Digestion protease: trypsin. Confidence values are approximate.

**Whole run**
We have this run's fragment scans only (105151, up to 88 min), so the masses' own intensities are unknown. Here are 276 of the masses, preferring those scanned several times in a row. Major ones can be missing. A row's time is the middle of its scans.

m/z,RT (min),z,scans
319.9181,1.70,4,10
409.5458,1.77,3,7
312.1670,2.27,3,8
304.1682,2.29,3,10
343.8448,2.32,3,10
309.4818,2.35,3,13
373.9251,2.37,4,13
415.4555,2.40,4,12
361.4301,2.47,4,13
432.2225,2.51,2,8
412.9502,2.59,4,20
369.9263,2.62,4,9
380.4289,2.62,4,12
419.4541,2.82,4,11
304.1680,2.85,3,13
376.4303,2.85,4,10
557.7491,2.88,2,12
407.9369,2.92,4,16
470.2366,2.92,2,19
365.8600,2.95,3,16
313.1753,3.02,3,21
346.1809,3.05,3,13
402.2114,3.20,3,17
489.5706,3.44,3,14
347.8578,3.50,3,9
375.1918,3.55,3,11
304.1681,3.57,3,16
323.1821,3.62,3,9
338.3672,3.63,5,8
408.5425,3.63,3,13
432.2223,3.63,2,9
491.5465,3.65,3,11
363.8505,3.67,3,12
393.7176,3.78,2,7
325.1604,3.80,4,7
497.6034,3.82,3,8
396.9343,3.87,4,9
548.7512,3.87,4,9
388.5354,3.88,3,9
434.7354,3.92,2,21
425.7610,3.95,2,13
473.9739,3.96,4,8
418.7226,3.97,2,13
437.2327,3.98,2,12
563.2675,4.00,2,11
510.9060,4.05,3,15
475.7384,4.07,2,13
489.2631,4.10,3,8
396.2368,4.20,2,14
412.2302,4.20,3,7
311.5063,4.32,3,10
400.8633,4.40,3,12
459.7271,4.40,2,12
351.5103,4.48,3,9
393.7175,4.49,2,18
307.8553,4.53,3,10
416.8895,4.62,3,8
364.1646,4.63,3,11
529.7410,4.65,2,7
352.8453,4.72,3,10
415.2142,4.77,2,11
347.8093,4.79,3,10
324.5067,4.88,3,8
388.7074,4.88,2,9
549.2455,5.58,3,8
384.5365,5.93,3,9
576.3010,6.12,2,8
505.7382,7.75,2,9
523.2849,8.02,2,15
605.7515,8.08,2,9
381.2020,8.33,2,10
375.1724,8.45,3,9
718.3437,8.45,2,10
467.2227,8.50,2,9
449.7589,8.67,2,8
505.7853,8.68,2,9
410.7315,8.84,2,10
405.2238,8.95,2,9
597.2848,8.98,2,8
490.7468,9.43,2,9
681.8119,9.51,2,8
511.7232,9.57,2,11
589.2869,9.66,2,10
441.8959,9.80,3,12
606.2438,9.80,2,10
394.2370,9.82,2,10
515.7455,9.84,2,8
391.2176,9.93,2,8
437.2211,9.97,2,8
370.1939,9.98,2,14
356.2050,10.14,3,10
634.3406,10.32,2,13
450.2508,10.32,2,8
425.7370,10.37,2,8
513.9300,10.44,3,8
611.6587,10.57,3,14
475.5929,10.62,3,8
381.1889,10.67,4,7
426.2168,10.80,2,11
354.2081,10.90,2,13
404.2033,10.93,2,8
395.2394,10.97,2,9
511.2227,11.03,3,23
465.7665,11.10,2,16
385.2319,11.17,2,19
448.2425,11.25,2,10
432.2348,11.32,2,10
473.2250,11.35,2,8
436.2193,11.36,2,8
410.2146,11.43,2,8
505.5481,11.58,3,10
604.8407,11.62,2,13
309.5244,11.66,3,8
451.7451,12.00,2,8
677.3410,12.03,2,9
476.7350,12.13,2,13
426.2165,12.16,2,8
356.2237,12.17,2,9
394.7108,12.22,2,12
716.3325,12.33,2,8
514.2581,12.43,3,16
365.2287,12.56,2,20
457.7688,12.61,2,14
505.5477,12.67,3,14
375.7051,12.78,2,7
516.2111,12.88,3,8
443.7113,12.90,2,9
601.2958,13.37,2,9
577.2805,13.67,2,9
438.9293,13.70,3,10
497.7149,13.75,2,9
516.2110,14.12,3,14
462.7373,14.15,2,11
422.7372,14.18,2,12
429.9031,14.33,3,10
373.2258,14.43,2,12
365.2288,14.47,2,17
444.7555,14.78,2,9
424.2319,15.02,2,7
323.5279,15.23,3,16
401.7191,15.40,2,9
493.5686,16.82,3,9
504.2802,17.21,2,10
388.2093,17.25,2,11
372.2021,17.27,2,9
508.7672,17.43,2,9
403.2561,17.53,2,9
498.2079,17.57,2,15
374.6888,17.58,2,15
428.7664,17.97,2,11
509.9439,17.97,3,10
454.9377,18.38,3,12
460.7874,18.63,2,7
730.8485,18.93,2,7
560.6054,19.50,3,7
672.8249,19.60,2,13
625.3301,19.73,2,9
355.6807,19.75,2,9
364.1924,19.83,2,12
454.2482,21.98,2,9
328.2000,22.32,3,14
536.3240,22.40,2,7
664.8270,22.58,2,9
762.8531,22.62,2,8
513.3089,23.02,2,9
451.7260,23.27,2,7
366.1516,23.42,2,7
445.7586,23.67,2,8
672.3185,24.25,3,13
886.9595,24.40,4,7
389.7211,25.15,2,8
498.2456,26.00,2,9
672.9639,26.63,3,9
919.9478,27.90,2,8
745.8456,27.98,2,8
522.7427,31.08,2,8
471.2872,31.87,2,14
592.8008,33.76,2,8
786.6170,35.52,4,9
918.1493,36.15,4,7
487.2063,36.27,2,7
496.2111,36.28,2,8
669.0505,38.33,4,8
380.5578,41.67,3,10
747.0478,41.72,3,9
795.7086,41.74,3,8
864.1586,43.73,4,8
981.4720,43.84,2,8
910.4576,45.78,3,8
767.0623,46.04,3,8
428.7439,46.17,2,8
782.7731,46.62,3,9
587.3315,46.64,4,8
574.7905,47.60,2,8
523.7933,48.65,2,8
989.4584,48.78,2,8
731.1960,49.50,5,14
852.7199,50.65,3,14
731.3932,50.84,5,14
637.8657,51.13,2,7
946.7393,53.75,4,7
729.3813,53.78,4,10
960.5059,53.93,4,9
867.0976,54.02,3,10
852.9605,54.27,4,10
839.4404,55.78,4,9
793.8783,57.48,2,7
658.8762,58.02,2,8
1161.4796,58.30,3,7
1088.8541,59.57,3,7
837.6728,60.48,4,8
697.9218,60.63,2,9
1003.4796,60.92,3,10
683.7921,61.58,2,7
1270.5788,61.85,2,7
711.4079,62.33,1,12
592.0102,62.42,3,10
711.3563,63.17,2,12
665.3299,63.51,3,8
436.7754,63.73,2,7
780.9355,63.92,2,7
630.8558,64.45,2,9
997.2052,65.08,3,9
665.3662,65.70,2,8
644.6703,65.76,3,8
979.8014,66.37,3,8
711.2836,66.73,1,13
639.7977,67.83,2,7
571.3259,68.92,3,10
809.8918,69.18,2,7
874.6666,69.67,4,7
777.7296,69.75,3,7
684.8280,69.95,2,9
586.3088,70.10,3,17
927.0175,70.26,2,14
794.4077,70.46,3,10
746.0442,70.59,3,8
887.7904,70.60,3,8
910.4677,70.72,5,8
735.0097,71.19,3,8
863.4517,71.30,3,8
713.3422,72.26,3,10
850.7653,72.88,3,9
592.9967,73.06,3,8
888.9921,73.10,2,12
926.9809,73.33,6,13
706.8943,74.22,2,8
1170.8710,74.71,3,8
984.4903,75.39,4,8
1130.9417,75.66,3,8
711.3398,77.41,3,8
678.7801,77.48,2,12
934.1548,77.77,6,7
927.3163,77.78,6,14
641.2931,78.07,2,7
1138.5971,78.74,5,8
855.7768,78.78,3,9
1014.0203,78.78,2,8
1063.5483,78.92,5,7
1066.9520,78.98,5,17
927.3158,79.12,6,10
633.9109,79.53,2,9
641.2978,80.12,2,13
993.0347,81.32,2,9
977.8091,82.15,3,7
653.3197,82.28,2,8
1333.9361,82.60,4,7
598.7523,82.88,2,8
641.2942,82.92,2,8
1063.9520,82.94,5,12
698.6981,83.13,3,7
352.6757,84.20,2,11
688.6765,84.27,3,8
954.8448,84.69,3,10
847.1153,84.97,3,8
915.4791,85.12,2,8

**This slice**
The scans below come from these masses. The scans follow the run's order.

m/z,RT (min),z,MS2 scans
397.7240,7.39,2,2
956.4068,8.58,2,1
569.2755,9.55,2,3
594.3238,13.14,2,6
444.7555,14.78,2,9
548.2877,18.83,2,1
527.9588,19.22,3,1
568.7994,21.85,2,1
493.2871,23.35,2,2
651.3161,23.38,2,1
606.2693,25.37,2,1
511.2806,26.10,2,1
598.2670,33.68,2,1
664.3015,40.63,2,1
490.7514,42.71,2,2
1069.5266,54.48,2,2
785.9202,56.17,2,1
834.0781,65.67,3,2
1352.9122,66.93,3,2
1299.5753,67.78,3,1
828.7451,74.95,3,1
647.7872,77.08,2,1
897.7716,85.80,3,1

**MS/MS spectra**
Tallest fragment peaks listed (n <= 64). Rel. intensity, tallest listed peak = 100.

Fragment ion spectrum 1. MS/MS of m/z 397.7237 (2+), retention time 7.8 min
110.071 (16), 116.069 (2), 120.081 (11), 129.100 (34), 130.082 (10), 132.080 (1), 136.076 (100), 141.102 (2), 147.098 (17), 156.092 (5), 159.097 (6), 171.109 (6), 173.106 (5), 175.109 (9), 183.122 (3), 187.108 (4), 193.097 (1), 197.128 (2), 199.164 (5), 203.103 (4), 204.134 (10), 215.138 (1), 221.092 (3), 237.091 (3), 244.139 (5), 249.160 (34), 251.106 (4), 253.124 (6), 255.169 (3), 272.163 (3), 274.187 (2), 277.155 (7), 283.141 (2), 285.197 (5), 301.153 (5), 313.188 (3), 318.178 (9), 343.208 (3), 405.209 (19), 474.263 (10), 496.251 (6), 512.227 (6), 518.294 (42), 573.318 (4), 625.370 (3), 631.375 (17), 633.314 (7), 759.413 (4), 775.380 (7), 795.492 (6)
Proposed peptides:
1. YLLSNGK, probability 99%
Labelled peaks: 204.134 is y2 +GK | 318.178 is y3 +N | 405.209 is y4 +S | 518.294 is y5 +L | 631.375 is y6 +L | 277.155 is b2 +YL | 187.108 is y2-NH3 | 301.153 is y3-NH3 | 249.160 is a2 | 136.076 is imm(Y)

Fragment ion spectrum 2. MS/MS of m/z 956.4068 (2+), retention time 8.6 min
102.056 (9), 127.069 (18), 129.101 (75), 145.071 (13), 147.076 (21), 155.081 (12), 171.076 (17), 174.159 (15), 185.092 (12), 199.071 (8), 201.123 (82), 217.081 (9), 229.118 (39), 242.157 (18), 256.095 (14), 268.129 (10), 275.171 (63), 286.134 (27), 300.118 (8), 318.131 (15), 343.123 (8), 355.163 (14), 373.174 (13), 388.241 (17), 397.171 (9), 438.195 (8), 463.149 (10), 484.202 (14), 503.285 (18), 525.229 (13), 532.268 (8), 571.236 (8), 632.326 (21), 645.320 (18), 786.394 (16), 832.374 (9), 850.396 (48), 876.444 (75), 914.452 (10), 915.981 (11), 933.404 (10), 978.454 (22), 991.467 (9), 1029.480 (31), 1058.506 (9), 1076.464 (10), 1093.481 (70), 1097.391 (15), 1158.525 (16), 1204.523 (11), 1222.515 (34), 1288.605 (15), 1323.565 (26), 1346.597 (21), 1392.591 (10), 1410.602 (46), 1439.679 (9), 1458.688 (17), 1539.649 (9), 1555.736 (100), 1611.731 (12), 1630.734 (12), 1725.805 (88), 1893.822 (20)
Proposed peptides:
1. DIGSESTEDQAM[Oxidation]EDIKQ, probability 99%
Labelled peaks: 147.076 is y1 +Q | 275.171 is y2 +K | 503.285 is y4 +DI | 632.326 is y5 +E | 850.396 is y7 +AM[Oxidation] | 978.454 is y8 +Q | 1093.481 is y9 +D | 1222.515 is y10 +E | 1323.565 is y11 +T | 1410.602 is y12 +S | 1539.649 is y13 +E | 229.118 is b2 +DI | 373.174 is b4 +GS | 786.394 is y7-CH4SO | 914.452 is y8-CH4SO | 1029.480 is y9-CH4SO | 1076.464 is y9-NH3 | 1158.525 is y10-CH4SO | 1204.523 is y10-H2O | 1346.597 is y12-CH4SO | 1392.591 is y12-H2O | 268.129 is b3-H2O | 355.163 is b4-H2O | 484.202 is b5-H2O | 571.236 is b6-H2O | 201.123 is a2 | 199.071 is int SE-H2O | 217.081 is int SE | 300.118 is int EST-H2O | 318.131 is int EST | 463.149 is int AM[Oxidation]ED | 102.056 is imm(E)

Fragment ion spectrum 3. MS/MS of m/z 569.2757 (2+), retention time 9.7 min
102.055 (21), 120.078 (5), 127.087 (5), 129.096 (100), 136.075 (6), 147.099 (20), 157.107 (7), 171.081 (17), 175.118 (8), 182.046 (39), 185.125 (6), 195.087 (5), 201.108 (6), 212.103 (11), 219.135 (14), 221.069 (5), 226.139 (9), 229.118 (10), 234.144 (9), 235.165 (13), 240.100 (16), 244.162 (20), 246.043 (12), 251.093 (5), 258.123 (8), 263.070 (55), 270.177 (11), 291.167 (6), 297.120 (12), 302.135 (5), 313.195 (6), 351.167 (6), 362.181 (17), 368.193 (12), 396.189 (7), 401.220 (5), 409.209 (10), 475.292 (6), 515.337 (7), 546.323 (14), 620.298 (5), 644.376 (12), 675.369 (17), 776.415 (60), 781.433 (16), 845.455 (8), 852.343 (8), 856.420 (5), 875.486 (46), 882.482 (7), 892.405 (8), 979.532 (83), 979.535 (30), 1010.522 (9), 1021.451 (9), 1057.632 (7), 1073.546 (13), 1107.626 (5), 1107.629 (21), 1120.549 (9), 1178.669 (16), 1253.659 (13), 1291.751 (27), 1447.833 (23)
Proposed peptides:
1. DM[Oxidation]VTEAIQSK, probability 99%
Labelled peaks: 234.144 is y2 +SK | 475.292 is y4 +IQ | 546.323 is y5 +A | 675.369 is y6 +E | 776.415 is y7 +T | 875.486 is y8 +V | 263.070 is b2 +DM[Oxidation] | 302.135 is int TEA | 102.055 is imm(E)

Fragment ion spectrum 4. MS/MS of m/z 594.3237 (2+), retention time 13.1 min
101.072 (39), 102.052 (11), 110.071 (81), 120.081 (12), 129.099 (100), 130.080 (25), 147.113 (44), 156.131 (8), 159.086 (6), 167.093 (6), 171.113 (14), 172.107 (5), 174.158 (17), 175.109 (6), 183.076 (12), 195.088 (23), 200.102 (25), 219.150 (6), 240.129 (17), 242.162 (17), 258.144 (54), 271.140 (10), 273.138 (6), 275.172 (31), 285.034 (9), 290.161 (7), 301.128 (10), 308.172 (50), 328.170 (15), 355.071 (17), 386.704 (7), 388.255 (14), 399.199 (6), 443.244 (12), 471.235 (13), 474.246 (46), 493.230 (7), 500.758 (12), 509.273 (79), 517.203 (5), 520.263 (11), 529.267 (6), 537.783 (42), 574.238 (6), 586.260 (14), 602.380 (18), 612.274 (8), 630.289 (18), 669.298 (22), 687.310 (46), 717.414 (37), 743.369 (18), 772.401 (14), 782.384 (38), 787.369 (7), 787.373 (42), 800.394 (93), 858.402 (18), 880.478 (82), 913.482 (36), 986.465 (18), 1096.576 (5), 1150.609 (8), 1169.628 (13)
Proposed peptides:
1. LGHYDTLIQK, probability 99%
Labelled peaks: 147.113 is y1 +K | 275.172 is y2 +Q | 388.255 is y3 +I | 717.414 is y6 +DTL | 880.478 is y7 +Y | 509.273 is y8(2+) +H | 537.783 is y9(2+) +G | 171.113 is b2 +LG | 308.172 is b3 +H | 471.235 is b4 +Y | 586.260 is b5 +D | 687.310 is b6 +T | 800.394 is b7 +L | 913.482 is b8 +I | 258.144 is y2-NH3 | 500.758 is y8-NH3(2+) | 529.267 is y9-NH3(2+) | 290.161 is b3-H2O | 669.298 is b6-H2O | 782.384 is b7-H2O | 443.244 is a4 | 772.401 is a7 | 167.093 is int GH-CO | 195.088 is int GH | 301.128 is int HY | 493.230 is int YDTL | 517.203 is int HYDT | 101.072 is imm(Q) | 110.071 is imm(H)

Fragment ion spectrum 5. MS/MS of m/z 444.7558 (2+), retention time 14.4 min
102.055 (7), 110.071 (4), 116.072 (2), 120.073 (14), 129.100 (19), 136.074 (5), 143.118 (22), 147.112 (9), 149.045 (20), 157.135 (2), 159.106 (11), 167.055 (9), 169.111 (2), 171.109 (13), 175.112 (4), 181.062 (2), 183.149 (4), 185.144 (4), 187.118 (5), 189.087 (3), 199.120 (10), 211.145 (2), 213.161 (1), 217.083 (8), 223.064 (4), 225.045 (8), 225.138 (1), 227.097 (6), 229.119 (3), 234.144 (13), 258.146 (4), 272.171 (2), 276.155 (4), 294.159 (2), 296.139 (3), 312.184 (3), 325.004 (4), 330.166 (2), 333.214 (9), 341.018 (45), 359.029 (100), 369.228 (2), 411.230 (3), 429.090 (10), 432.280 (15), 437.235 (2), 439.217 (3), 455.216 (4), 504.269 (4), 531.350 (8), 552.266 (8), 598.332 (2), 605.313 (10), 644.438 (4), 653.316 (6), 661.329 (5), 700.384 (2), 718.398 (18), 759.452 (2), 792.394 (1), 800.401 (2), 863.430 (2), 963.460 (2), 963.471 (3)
Proposed peptides:
1. EDLVVVSK, probability 99%
Labelled peaks: 147.112 is y1 +K | 234.144 is y2 +S | 333.214 is y3 +V | 432.280 is y4 +V | 531.350 is y5 +V | 644.438 is y6 +L | 759.452 is y7 +D | 439.217 is b4-H2O | 102.055 is a1 | 217.083 is a2 | 330.166 is a3

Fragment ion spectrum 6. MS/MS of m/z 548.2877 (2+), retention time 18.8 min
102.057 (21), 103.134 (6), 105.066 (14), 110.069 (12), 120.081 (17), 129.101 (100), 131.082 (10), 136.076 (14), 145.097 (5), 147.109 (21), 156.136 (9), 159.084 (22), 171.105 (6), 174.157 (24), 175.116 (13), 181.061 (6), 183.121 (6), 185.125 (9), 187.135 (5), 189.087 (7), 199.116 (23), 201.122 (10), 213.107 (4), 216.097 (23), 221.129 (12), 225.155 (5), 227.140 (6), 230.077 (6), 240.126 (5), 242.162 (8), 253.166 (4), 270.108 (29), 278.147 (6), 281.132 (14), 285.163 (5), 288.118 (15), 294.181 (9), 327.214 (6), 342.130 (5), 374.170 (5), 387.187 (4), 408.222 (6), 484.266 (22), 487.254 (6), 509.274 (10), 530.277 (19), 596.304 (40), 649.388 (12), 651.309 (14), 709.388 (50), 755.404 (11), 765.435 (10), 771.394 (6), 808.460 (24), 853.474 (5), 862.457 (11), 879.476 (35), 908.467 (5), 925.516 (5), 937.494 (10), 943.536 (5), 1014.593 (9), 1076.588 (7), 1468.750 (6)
Proposed peptides:
1. ASEVLSTNFK, probability 99%
Labelled peaks: 294.181 is y2 +FK | 408.222 is y3 +N | 509.274 is y4 +T | 596.304 is y5 +S | 709.388 is y6 +L | 808.460 is y7 +V | 937.494 is y8 +E | 288.118 is b3 +ASE | 387.187 is b4 +V | 129.101 is y1-H2O | 270.108 is b3-H2O | 131.082 is a2 | 120.081 is imm(F)

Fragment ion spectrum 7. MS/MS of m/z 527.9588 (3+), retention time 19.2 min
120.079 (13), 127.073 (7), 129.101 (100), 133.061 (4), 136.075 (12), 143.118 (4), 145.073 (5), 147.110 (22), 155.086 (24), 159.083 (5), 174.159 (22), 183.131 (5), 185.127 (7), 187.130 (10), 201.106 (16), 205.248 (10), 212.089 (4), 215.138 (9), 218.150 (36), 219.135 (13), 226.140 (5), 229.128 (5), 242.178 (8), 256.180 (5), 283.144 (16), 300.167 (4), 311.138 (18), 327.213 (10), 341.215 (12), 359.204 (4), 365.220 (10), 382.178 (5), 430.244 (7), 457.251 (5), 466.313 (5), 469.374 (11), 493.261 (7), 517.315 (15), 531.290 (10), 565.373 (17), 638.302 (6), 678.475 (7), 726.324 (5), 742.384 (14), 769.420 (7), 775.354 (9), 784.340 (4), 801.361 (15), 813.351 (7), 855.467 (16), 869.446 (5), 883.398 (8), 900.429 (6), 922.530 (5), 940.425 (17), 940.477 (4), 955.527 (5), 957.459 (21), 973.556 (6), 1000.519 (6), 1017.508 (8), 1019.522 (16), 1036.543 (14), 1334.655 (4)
Proposed peptides:
1. VRPLVLEDETASPR, probability 90%
Labelled peaks: 359.204 is y3 +SPR | 430.244 is y4 +A | 531.290 is y5 +T | 775.354 is y7 +DE | 256.180 is b2 +VR | 466.313 is b4 +PL | 565.373 is b5 +V | 678.475 is b6 +L | 922.530 is b8 +ED | 120.079 is b2-NH3(2+)

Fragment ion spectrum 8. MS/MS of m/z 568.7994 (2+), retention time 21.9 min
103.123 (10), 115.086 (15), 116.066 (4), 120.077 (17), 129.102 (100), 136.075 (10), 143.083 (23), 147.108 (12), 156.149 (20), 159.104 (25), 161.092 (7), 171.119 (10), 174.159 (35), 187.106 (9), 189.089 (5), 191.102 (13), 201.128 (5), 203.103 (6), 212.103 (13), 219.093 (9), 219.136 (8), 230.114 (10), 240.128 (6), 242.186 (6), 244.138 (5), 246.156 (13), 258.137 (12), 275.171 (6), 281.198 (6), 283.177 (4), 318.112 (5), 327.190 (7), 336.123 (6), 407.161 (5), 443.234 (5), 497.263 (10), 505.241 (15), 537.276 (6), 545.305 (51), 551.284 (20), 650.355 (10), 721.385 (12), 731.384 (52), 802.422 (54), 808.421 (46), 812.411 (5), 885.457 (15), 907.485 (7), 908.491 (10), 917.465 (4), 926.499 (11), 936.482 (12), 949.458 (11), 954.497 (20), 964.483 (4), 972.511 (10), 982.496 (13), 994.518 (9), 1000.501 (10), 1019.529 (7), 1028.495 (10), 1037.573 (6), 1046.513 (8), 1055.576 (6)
Proposed peptides:
1. AASVSAVFEQK, probability 99%
Labelled peaks: 275.171 is y2 +QK | 551.284 is y4 +FE | 650.355 is y5 +V | 721.385 is y6 +A | 808.421 is y7 +S | 907.485 is y8 +V | 994.518 is y9 +S | 143.083 is b2 +AA | 230.114 is b3 +S | 129.102 is y1-H2O | 212.103 is b3-H2O | 115.086 is a2

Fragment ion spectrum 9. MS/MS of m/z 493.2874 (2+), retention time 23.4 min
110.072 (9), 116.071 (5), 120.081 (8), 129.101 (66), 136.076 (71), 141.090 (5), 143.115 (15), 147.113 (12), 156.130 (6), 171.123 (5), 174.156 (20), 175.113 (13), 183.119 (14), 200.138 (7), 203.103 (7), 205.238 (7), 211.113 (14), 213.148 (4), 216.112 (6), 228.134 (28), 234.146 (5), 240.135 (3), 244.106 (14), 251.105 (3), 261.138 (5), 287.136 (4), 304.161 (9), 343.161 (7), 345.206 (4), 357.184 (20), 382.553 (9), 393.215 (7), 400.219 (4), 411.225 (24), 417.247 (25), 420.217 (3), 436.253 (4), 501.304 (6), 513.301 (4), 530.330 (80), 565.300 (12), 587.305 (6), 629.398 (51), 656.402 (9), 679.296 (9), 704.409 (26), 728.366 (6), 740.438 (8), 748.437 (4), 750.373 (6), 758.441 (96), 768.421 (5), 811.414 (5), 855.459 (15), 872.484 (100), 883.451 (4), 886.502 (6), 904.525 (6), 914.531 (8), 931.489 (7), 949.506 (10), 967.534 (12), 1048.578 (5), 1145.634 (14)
Proposed peptides:
1. INEVLLER, probability 99%
Labelled peaks: 304.161 is y2 +ER | 417.247 is y3 +L | 530.330 is y4 +L | 629.398 is y5 +V | 758.441 is y6 +E | 872.484 is y7 +N | 228.134 is b2 +IN | 287.136 is y2-NH3 | 400.219 is y3-NH3 | 513.301 is y4-NH3 | 855.459 is y7-NH3 | 200.138 is a2 | 343.161 is int NEV

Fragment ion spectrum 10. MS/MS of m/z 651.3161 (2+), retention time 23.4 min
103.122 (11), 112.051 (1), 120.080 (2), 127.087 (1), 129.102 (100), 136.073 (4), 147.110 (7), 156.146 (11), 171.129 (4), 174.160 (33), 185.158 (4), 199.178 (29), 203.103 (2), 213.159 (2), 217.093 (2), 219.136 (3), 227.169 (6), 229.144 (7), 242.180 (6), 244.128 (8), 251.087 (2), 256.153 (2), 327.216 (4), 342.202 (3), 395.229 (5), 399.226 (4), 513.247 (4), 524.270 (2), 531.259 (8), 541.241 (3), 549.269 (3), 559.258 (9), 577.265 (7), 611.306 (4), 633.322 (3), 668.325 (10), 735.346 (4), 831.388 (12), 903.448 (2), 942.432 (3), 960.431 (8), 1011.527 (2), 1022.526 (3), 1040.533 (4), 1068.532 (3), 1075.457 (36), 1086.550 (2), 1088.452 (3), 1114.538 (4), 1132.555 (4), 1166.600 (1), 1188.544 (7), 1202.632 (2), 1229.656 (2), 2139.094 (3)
Proposed peptides:
1. IIDEYGSEFTK, probability 99%
Labelled peaks: 395.229 is y3 +FTK | 524.270 is y4 +E | 611.306 is y5 +S | 668.325 is y6 +G | 831.388 is y7 +Y | 960.431 is y8 +E | 1075.457 is y9 +D | 1188.544 is y10 +I | 342.202 is b3 +IID | 129.102 is y1-H2O | 199.178 is a2 | 120.080 is imm(F)

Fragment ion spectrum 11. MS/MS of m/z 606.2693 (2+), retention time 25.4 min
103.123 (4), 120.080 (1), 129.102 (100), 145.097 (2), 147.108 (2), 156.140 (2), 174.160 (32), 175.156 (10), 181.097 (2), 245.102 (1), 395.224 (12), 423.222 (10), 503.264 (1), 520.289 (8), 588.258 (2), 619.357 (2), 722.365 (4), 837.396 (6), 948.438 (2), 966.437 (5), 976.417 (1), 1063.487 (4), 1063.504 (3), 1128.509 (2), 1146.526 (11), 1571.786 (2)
Proposed peptides:
1. M[Oxidation]PEDCVPTFR as its M+1 isotope, probability 90%
Labelled peaks: 520.289 is y4 | 619.357 is y5 +V | 722.365 is y6 +C | 837.396 is y7 +D | 966.437 is y8 +E | 1063.487 is y9 +P | 503.264 is y4-NH3 | 181.097 is b2-CH4SO | 120.080 is imm(F)

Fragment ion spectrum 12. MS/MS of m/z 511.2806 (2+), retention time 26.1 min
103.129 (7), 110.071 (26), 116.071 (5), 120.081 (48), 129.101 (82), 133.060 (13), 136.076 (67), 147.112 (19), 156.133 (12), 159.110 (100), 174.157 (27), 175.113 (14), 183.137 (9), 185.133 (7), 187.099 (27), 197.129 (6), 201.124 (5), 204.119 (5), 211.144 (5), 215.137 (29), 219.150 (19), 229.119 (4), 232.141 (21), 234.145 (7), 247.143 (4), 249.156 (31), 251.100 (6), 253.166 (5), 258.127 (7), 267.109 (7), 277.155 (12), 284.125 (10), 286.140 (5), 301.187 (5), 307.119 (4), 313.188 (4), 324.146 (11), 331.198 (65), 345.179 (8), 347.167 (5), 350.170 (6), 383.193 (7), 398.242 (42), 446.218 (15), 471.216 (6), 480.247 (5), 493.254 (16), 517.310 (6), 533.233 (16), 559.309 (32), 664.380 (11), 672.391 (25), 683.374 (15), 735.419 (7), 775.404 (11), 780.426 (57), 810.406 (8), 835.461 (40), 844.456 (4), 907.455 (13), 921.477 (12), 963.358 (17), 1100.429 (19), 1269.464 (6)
Proposed peptides:
1. SVYIIDPSK, probability 99%
Labelled peaks: 147.112 is y1 +K | 234.145 is y2 +S | 331.198 is y3 +P | 446.218 is y4 +D | 559.309 is y5 +I | 672.391 is y6 +I | 835.461 is y7 +Y | 350.170 is b3 +SVY | 129.101 is y1-H2O | 313.188 is y3-H2O | 159.110 is a2 | 136.076 is imm(Y)

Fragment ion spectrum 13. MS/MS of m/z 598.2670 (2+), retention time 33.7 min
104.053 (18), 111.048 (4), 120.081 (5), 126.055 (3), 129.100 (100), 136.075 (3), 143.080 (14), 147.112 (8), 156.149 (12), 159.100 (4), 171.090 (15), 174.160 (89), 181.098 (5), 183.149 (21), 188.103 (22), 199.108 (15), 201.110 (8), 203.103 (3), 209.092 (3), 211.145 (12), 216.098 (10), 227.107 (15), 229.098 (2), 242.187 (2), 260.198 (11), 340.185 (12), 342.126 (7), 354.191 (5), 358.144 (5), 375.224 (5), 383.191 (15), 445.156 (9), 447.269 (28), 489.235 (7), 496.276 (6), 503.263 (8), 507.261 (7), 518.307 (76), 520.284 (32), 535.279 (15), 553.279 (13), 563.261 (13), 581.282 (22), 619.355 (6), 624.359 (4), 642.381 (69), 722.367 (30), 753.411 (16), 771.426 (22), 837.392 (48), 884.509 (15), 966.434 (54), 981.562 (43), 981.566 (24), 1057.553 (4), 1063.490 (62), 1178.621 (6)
Proposed peptides:
1. MPEDCVPTFR as its M+1 isotope, probability 99%
Labelled peaks: 520.284 is y4 | 619.355 is y5 +V | 722.367 is y6 +C | 837.392 is y7 +D | 966.434 is y8 +E | 1063.490 is y9 +P | 229.098 is b2 +MP | 358.144 is b3 +E | 503.263 is y4-NH3 | 104.053 is imm(M) | 120.081 is imm(F)

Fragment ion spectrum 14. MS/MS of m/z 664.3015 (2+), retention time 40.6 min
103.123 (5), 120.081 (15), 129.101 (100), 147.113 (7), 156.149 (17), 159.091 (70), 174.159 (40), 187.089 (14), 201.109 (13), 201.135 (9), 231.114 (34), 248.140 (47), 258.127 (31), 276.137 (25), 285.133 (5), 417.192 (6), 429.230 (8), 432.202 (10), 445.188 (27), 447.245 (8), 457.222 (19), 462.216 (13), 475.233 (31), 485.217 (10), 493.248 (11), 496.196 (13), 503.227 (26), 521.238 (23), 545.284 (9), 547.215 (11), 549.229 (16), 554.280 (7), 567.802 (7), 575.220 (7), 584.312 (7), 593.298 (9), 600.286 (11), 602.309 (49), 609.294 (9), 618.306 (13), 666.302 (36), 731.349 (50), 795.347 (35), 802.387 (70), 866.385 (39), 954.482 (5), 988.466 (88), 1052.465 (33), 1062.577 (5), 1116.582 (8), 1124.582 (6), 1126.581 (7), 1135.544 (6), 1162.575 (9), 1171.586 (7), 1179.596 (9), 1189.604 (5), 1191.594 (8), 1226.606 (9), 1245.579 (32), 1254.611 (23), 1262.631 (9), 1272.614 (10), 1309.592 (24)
Proposed peptides:
1. QFWAEGICAM[Oxidation]R, probability 99%
Labelled peaks: 496.196 is y4 | 609.294 is y5 +I | 666.302 is y6 +G | 795.347 is y7 +E | 866.385 is y8 +A | 1052.465 is y9 +W | 276.137 is b2 +QF | 462.216 is b3 +W | 432.202 is y4-CH4SO | 545.284 is y5-CH4SO | 602.309 is y6-CH4SO | 731.349 is y7-CH4SO | 802.387 is y8-CH4SO | 988.466 is y9-CH4SO | 258.127 is b2-H2O | 445.188 is b3-NH3 | 248.140 is a2 | 120.081 is imm(F) | 159.091 is imm(W)

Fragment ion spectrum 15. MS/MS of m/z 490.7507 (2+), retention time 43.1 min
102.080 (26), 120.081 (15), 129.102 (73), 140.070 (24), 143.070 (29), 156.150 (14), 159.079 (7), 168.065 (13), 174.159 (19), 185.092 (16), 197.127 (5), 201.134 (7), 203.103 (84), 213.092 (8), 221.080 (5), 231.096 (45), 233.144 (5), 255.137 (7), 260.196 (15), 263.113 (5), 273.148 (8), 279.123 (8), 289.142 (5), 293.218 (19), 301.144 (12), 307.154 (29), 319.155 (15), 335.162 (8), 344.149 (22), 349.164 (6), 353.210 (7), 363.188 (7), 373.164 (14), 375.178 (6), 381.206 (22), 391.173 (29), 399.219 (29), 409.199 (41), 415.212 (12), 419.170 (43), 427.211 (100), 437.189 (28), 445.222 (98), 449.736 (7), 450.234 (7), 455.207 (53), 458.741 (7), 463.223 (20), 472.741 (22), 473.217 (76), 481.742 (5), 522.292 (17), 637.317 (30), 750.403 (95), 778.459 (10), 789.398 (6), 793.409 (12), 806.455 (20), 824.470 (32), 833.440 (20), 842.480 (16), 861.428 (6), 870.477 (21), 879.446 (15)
Proposed peptides:
1. TELDDFLK, probability 99%
Labelled peaks: 260.196 is y2 +LK | 522.292 is y4 +DF | 637.317 is y5 +D | 750.403 is y6 +L | 879.446 is y7 +E | 231.096 is b2 +TE | 129.102 is y1-H2O | 861.428 is y7-H2O | 203.103 is a2 | 481.742 is precursor-H2O(2+) | 120.081 is imm(F)

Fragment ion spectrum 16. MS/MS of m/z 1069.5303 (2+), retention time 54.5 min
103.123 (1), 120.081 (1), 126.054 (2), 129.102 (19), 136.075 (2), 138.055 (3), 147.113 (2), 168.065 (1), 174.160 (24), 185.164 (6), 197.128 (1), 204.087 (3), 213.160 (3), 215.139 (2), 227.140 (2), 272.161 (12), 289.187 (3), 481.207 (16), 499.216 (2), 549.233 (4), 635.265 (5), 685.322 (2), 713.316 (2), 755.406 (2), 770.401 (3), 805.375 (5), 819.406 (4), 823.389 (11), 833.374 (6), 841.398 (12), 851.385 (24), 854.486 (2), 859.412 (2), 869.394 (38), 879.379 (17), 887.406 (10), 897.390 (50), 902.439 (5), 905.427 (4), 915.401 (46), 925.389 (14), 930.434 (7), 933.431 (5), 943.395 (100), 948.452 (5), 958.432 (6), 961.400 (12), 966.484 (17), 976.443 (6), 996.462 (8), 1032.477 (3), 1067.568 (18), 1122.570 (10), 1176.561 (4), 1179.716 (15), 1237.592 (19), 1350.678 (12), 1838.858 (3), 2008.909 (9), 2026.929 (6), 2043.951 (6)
Proposed peptides: none found

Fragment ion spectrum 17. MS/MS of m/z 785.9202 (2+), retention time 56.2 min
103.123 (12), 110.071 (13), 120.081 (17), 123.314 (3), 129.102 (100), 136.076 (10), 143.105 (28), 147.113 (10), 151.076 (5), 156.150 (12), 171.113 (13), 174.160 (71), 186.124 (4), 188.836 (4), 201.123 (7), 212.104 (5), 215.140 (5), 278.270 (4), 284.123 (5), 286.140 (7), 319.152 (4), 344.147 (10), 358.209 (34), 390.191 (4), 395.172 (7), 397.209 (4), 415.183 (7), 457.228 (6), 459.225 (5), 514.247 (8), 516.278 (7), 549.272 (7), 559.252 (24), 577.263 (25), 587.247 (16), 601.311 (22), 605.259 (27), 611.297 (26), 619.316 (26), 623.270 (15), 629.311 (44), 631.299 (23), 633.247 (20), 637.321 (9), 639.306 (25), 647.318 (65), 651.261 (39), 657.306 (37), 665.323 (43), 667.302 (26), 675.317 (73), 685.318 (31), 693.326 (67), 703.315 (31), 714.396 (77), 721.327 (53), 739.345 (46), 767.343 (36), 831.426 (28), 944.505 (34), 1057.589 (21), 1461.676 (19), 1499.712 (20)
Proposed peptides:
1. AVDDLLLSLDGTPNK, probability 90%
Labelled peaks: 147.113 is y1 +K | 358.209 is y3 +PN | 516.278 is y5 +GT | 631.299 is y6 +D | 831.426 is y8 +SL | 944.505 is y9 +L | 1057.589 is y10 +L | 171.113 is b2 +AV | 286.140 is b3 +D | 514.247 is b5 +DL | 129.102 is y1-H2O

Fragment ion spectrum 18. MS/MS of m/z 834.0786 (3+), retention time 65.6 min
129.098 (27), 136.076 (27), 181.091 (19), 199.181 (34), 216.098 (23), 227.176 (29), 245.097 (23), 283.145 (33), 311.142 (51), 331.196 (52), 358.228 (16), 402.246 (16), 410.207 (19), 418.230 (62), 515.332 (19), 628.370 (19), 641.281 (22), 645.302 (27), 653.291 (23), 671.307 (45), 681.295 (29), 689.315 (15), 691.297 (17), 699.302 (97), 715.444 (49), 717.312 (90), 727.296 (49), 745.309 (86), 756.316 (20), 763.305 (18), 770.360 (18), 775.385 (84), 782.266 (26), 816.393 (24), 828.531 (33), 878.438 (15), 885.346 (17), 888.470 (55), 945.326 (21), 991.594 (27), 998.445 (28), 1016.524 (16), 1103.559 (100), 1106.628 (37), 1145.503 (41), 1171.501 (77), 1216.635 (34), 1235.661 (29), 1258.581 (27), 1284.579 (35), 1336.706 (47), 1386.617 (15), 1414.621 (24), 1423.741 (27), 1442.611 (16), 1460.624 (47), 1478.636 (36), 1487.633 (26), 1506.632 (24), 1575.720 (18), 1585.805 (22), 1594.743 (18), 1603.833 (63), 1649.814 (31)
Proposed peptides:
1. LLYGPSYDM[Oxidation]DLISQIEEVSPSK, probability 90%
Labelled peaks: 331.196 is y3 +PSK | 418.230 is y4 +S | 775.385 is y7 +EEV | 888.470 is y8 +I | 1016.524 is y9 +Q | 1103.559 is y10 +S | 1216.635 is y11 +I | 227.176 is b2 +LL | 1171.501 is b10 | 1284.579 is b11 +L | 1594.743 is b14-H2O | 199.181 is a2 | 136.076 is imm(Y)

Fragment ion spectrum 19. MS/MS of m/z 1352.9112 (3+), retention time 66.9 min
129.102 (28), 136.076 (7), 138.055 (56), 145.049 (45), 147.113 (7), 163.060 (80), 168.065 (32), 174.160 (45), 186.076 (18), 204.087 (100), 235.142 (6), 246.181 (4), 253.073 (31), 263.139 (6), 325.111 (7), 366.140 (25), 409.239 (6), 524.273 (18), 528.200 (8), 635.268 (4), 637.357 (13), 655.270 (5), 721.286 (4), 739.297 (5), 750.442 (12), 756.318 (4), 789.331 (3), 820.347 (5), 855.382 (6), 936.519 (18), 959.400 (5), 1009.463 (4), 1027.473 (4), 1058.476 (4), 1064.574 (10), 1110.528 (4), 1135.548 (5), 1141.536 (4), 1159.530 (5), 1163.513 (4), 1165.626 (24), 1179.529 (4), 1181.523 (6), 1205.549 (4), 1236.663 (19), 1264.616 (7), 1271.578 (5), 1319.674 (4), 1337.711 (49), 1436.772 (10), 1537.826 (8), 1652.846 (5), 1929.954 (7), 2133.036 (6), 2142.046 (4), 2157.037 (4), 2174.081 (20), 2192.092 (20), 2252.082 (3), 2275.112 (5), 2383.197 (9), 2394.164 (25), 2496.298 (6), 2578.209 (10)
Proposed peptides: not identified

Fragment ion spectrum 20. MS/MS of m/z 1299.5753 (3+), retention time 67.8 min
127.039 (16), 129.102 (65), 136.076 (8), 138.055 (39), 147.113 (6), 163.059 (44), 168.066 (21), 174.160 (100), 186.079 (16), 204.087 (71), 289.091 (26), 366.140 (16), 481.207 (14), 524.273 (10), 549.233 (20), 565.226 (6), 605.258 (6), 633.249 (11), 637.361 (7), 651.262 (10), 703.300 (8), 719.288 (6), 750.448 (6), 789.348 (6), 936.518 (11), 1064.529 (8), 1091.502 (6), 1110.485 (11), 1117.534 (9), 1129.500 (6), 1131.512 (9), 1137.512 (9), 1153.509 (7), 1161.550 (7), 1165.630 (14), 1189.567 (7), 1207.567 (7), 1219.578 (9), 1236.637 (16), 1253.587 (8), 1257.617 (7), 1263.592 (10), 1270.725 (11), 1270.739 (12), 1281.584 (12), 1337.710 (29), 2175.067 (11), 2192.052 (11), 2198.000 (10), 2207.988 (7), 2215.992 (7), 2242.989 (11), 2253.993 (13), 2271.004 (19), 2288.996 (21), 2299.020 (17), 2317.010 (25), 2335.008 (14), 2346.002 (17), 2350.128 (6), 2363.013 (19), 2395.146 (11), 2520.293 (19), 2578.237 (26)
Proposed peptides: no confident match

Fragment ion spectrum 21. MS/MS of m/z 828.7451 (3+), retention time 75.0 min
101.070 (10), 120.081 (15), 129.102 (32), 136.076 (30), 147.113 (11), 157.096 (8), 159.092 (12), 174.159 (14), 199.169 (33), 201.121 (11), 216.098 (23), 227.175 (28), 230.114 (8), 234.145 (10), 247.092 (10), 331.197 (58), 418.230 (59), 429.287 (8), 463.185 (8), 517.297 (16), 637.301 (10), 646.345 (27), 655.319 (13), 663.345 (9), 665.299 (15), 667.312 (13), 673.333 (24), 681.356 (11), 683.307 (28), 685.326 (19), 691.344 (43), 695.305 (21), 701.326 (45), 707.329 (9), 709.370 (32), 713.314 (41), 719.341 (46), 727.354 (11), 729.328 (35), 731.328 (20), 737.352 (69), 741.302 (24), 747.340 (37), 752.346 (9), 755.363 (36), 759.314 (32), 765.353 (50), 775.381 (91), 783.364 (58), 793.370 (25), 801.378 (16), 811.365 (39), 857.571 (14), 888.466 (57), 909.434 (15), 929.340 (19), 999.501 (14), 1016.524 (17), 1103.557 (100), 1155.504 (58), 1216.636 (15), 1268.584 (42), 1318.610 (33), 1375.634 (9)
Compared with scan 18, the neutral mass is about 16.00 Da lighter. Shared peaks include scan 18's b2, y3, y4, y7, y8, y9, y10 and y11. Moved by the same mass: that scan's b10 to 1155.504, b11 to 1268.584.
Proposed peptides:
1. LLYGPSYDMDLISQIEEVSPSK, probability 99%
Labelled peaks: 147.113 is y1 +K | 234.145 is y2 +S | 331.197 is y3 +P | 418.230 is y4 +S | 517.297 is y5 +V | 646.345 is y6 +E | 775.381 is y7 +E | 888.466 is y8 +I | 1016.524 is y9 +Q | 1103.557 is y10 +S | 1216.636 is y11 +I | 227.175 is b2 +LL | 909.434 is b8 | 1155.504 is b10 +MD | 1268.584 is b11 +L | 129.102 is y1-H2O | 157.096 is y3-H2O(2+) | 999.501 is y9-NH3 | 463.185 is int PSYD | 101.070 is imm(Q) | 136.076 is imm(Y)

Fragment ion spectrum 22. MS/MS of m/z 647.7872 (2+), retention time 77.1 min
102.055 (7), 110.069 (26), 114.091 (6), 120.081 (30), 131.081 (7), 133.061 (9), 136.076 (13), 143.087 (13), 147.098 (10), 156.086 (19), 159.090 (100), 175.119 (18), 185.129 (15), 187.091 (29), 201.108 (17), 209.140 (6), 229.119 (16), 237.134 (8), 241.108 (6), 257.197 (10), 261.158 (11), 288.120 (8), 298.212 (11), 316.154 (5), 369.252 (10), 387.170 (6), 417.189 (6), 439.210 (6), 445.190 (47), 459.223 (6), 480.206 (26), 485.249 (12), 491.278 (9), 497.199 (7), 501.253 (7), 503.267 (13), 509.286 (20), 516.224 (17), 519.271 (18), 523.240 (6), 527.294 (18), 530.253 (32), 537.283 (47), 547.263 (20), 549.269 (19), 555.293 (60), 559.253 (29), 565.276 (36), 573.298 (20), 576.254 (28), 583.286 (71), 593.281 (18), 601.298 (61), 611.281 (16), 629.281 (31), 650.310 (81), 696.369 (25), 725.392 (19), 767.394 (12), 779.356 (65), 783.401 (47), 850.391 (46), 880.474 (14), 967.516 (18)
Proposed peptides:
1. [Gln->pyro-Glu]-QFWAEGICAMR, probability 99%
Labelled peaks: 175.119 is y1 +R | 480.206 is y4 +CAM | 650.310 is y6 +GI | 779.356 is y7 +E | 850.391 is y8 +A | 445.190 is b3 +[Gln->pyro-Glu]-QFW | 516.224 is b4 +A | 417.189 is a3 | 102.055 is imm(E) | 120.081 is imm(F) | 159.090 is imm(W)

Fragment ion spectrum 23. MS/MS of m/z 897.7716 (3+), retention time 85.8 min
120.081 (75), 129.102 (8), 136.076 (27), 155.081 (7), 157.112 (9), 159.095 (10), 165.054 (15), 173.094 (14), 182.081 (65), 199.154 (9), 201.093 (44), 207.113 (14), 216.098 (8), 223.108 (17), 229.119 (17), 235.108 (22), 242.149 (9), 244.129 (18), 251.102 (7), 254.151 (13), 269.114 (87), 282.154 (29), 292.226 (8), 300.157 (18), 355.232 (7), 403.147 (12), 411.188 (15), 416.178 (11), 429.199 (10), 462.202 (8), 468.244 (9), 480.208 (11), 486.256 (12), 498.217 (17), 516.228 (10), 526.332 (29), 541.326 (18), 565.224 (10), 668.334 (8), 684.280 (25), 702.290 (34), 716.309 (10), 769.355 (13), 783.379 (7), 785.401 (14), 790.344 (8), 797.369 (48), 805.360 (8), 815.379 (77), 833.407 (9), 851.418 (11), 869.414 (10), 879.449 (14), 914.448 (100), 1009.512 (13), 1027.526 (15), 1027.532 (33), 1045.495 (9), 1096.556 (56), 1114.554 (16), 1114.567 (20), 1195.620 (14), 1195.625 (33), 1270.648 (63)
Proposed peptides:
1. EAVESADLVLSVGALLSDFNTGSFSY, probability 90%
Labelled peaks: 182.081 is y1 +Y | 269.114 is y2 +S | 416.178 is y3 +F | 300.157 is b3 +EAV | 429.199 is b4 +E | 516.228 is b5 +S | 702.290 is b7 +AD | 815.379 is b8 +L | 914.448 is b9 +V | 1027.532 is b10 +L | 1114.567 is b11 +S | 1270.648 is b13 +VG | 251.102 is y2-H2O | 411.188 is b4-H2O | 498.217 is b5-H2O | 684.280 is b7-H2O | 797.369 is b8-H2O | 1009.512 is b10-H2O | 1096.556 is b11-H2O | 1195.620 is b12-H2O | 173.094 is a2 | 207.113 is int SF-CO | 216.098 is int NT | 229.119 is int VE | 235.108 is int SF | 242.149 is int GAL | 244.129 is int SVG | 355.232 is int GALL | 403.147 is int ESAD | 120.081 is imm(F) | 136.076 is imm(Y)

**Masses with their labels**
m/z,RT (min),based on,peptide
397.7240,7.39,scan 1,YLLSNGK
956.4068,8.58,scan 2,DIGSESTEDQAM[Oxidation]EDIKQ
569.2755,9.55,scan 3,DM[Oxidation]VTEAIQSK
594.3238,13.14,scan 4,LGHYDTLIQK
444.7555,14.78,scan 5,EDLVVVSK
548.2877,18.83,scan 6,ASEVLSTNFK
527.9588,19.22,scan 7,VRPLVLEDETASPR
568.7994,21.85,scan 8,AASVSAVFEQK
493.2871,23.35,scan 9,INEVLLER
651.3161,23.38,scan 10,IIDEYGSEFTK
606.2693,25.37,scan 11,M[Oxidation]PEDCVPTFR as its M+1 isotope
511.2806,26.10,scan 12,SVYIIDPSK
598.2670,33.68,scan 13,MPEDCVPTFR as its M+1 isotope
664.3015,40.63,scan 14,QFWAEGICAM[Oxidation]R
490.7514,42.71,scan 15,TELDDFLK
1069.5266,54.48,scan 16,unknown
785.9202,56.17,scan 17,AVDDLLLSLDGTPNK
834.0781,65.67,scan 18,LLYGPSYDM[Oxidation]DLISQIEEVSPSK
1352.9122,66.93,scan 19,unknown
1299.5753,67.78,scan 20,unknown
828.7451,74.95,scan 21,LLYGPSYDMDLISQIEEVSPSK
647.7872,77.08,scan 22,[Gln->pyro-Glu]-QFWAEGICAMR
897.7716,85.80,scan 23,EAVESADLVLSVGALLSDFNTGSFSY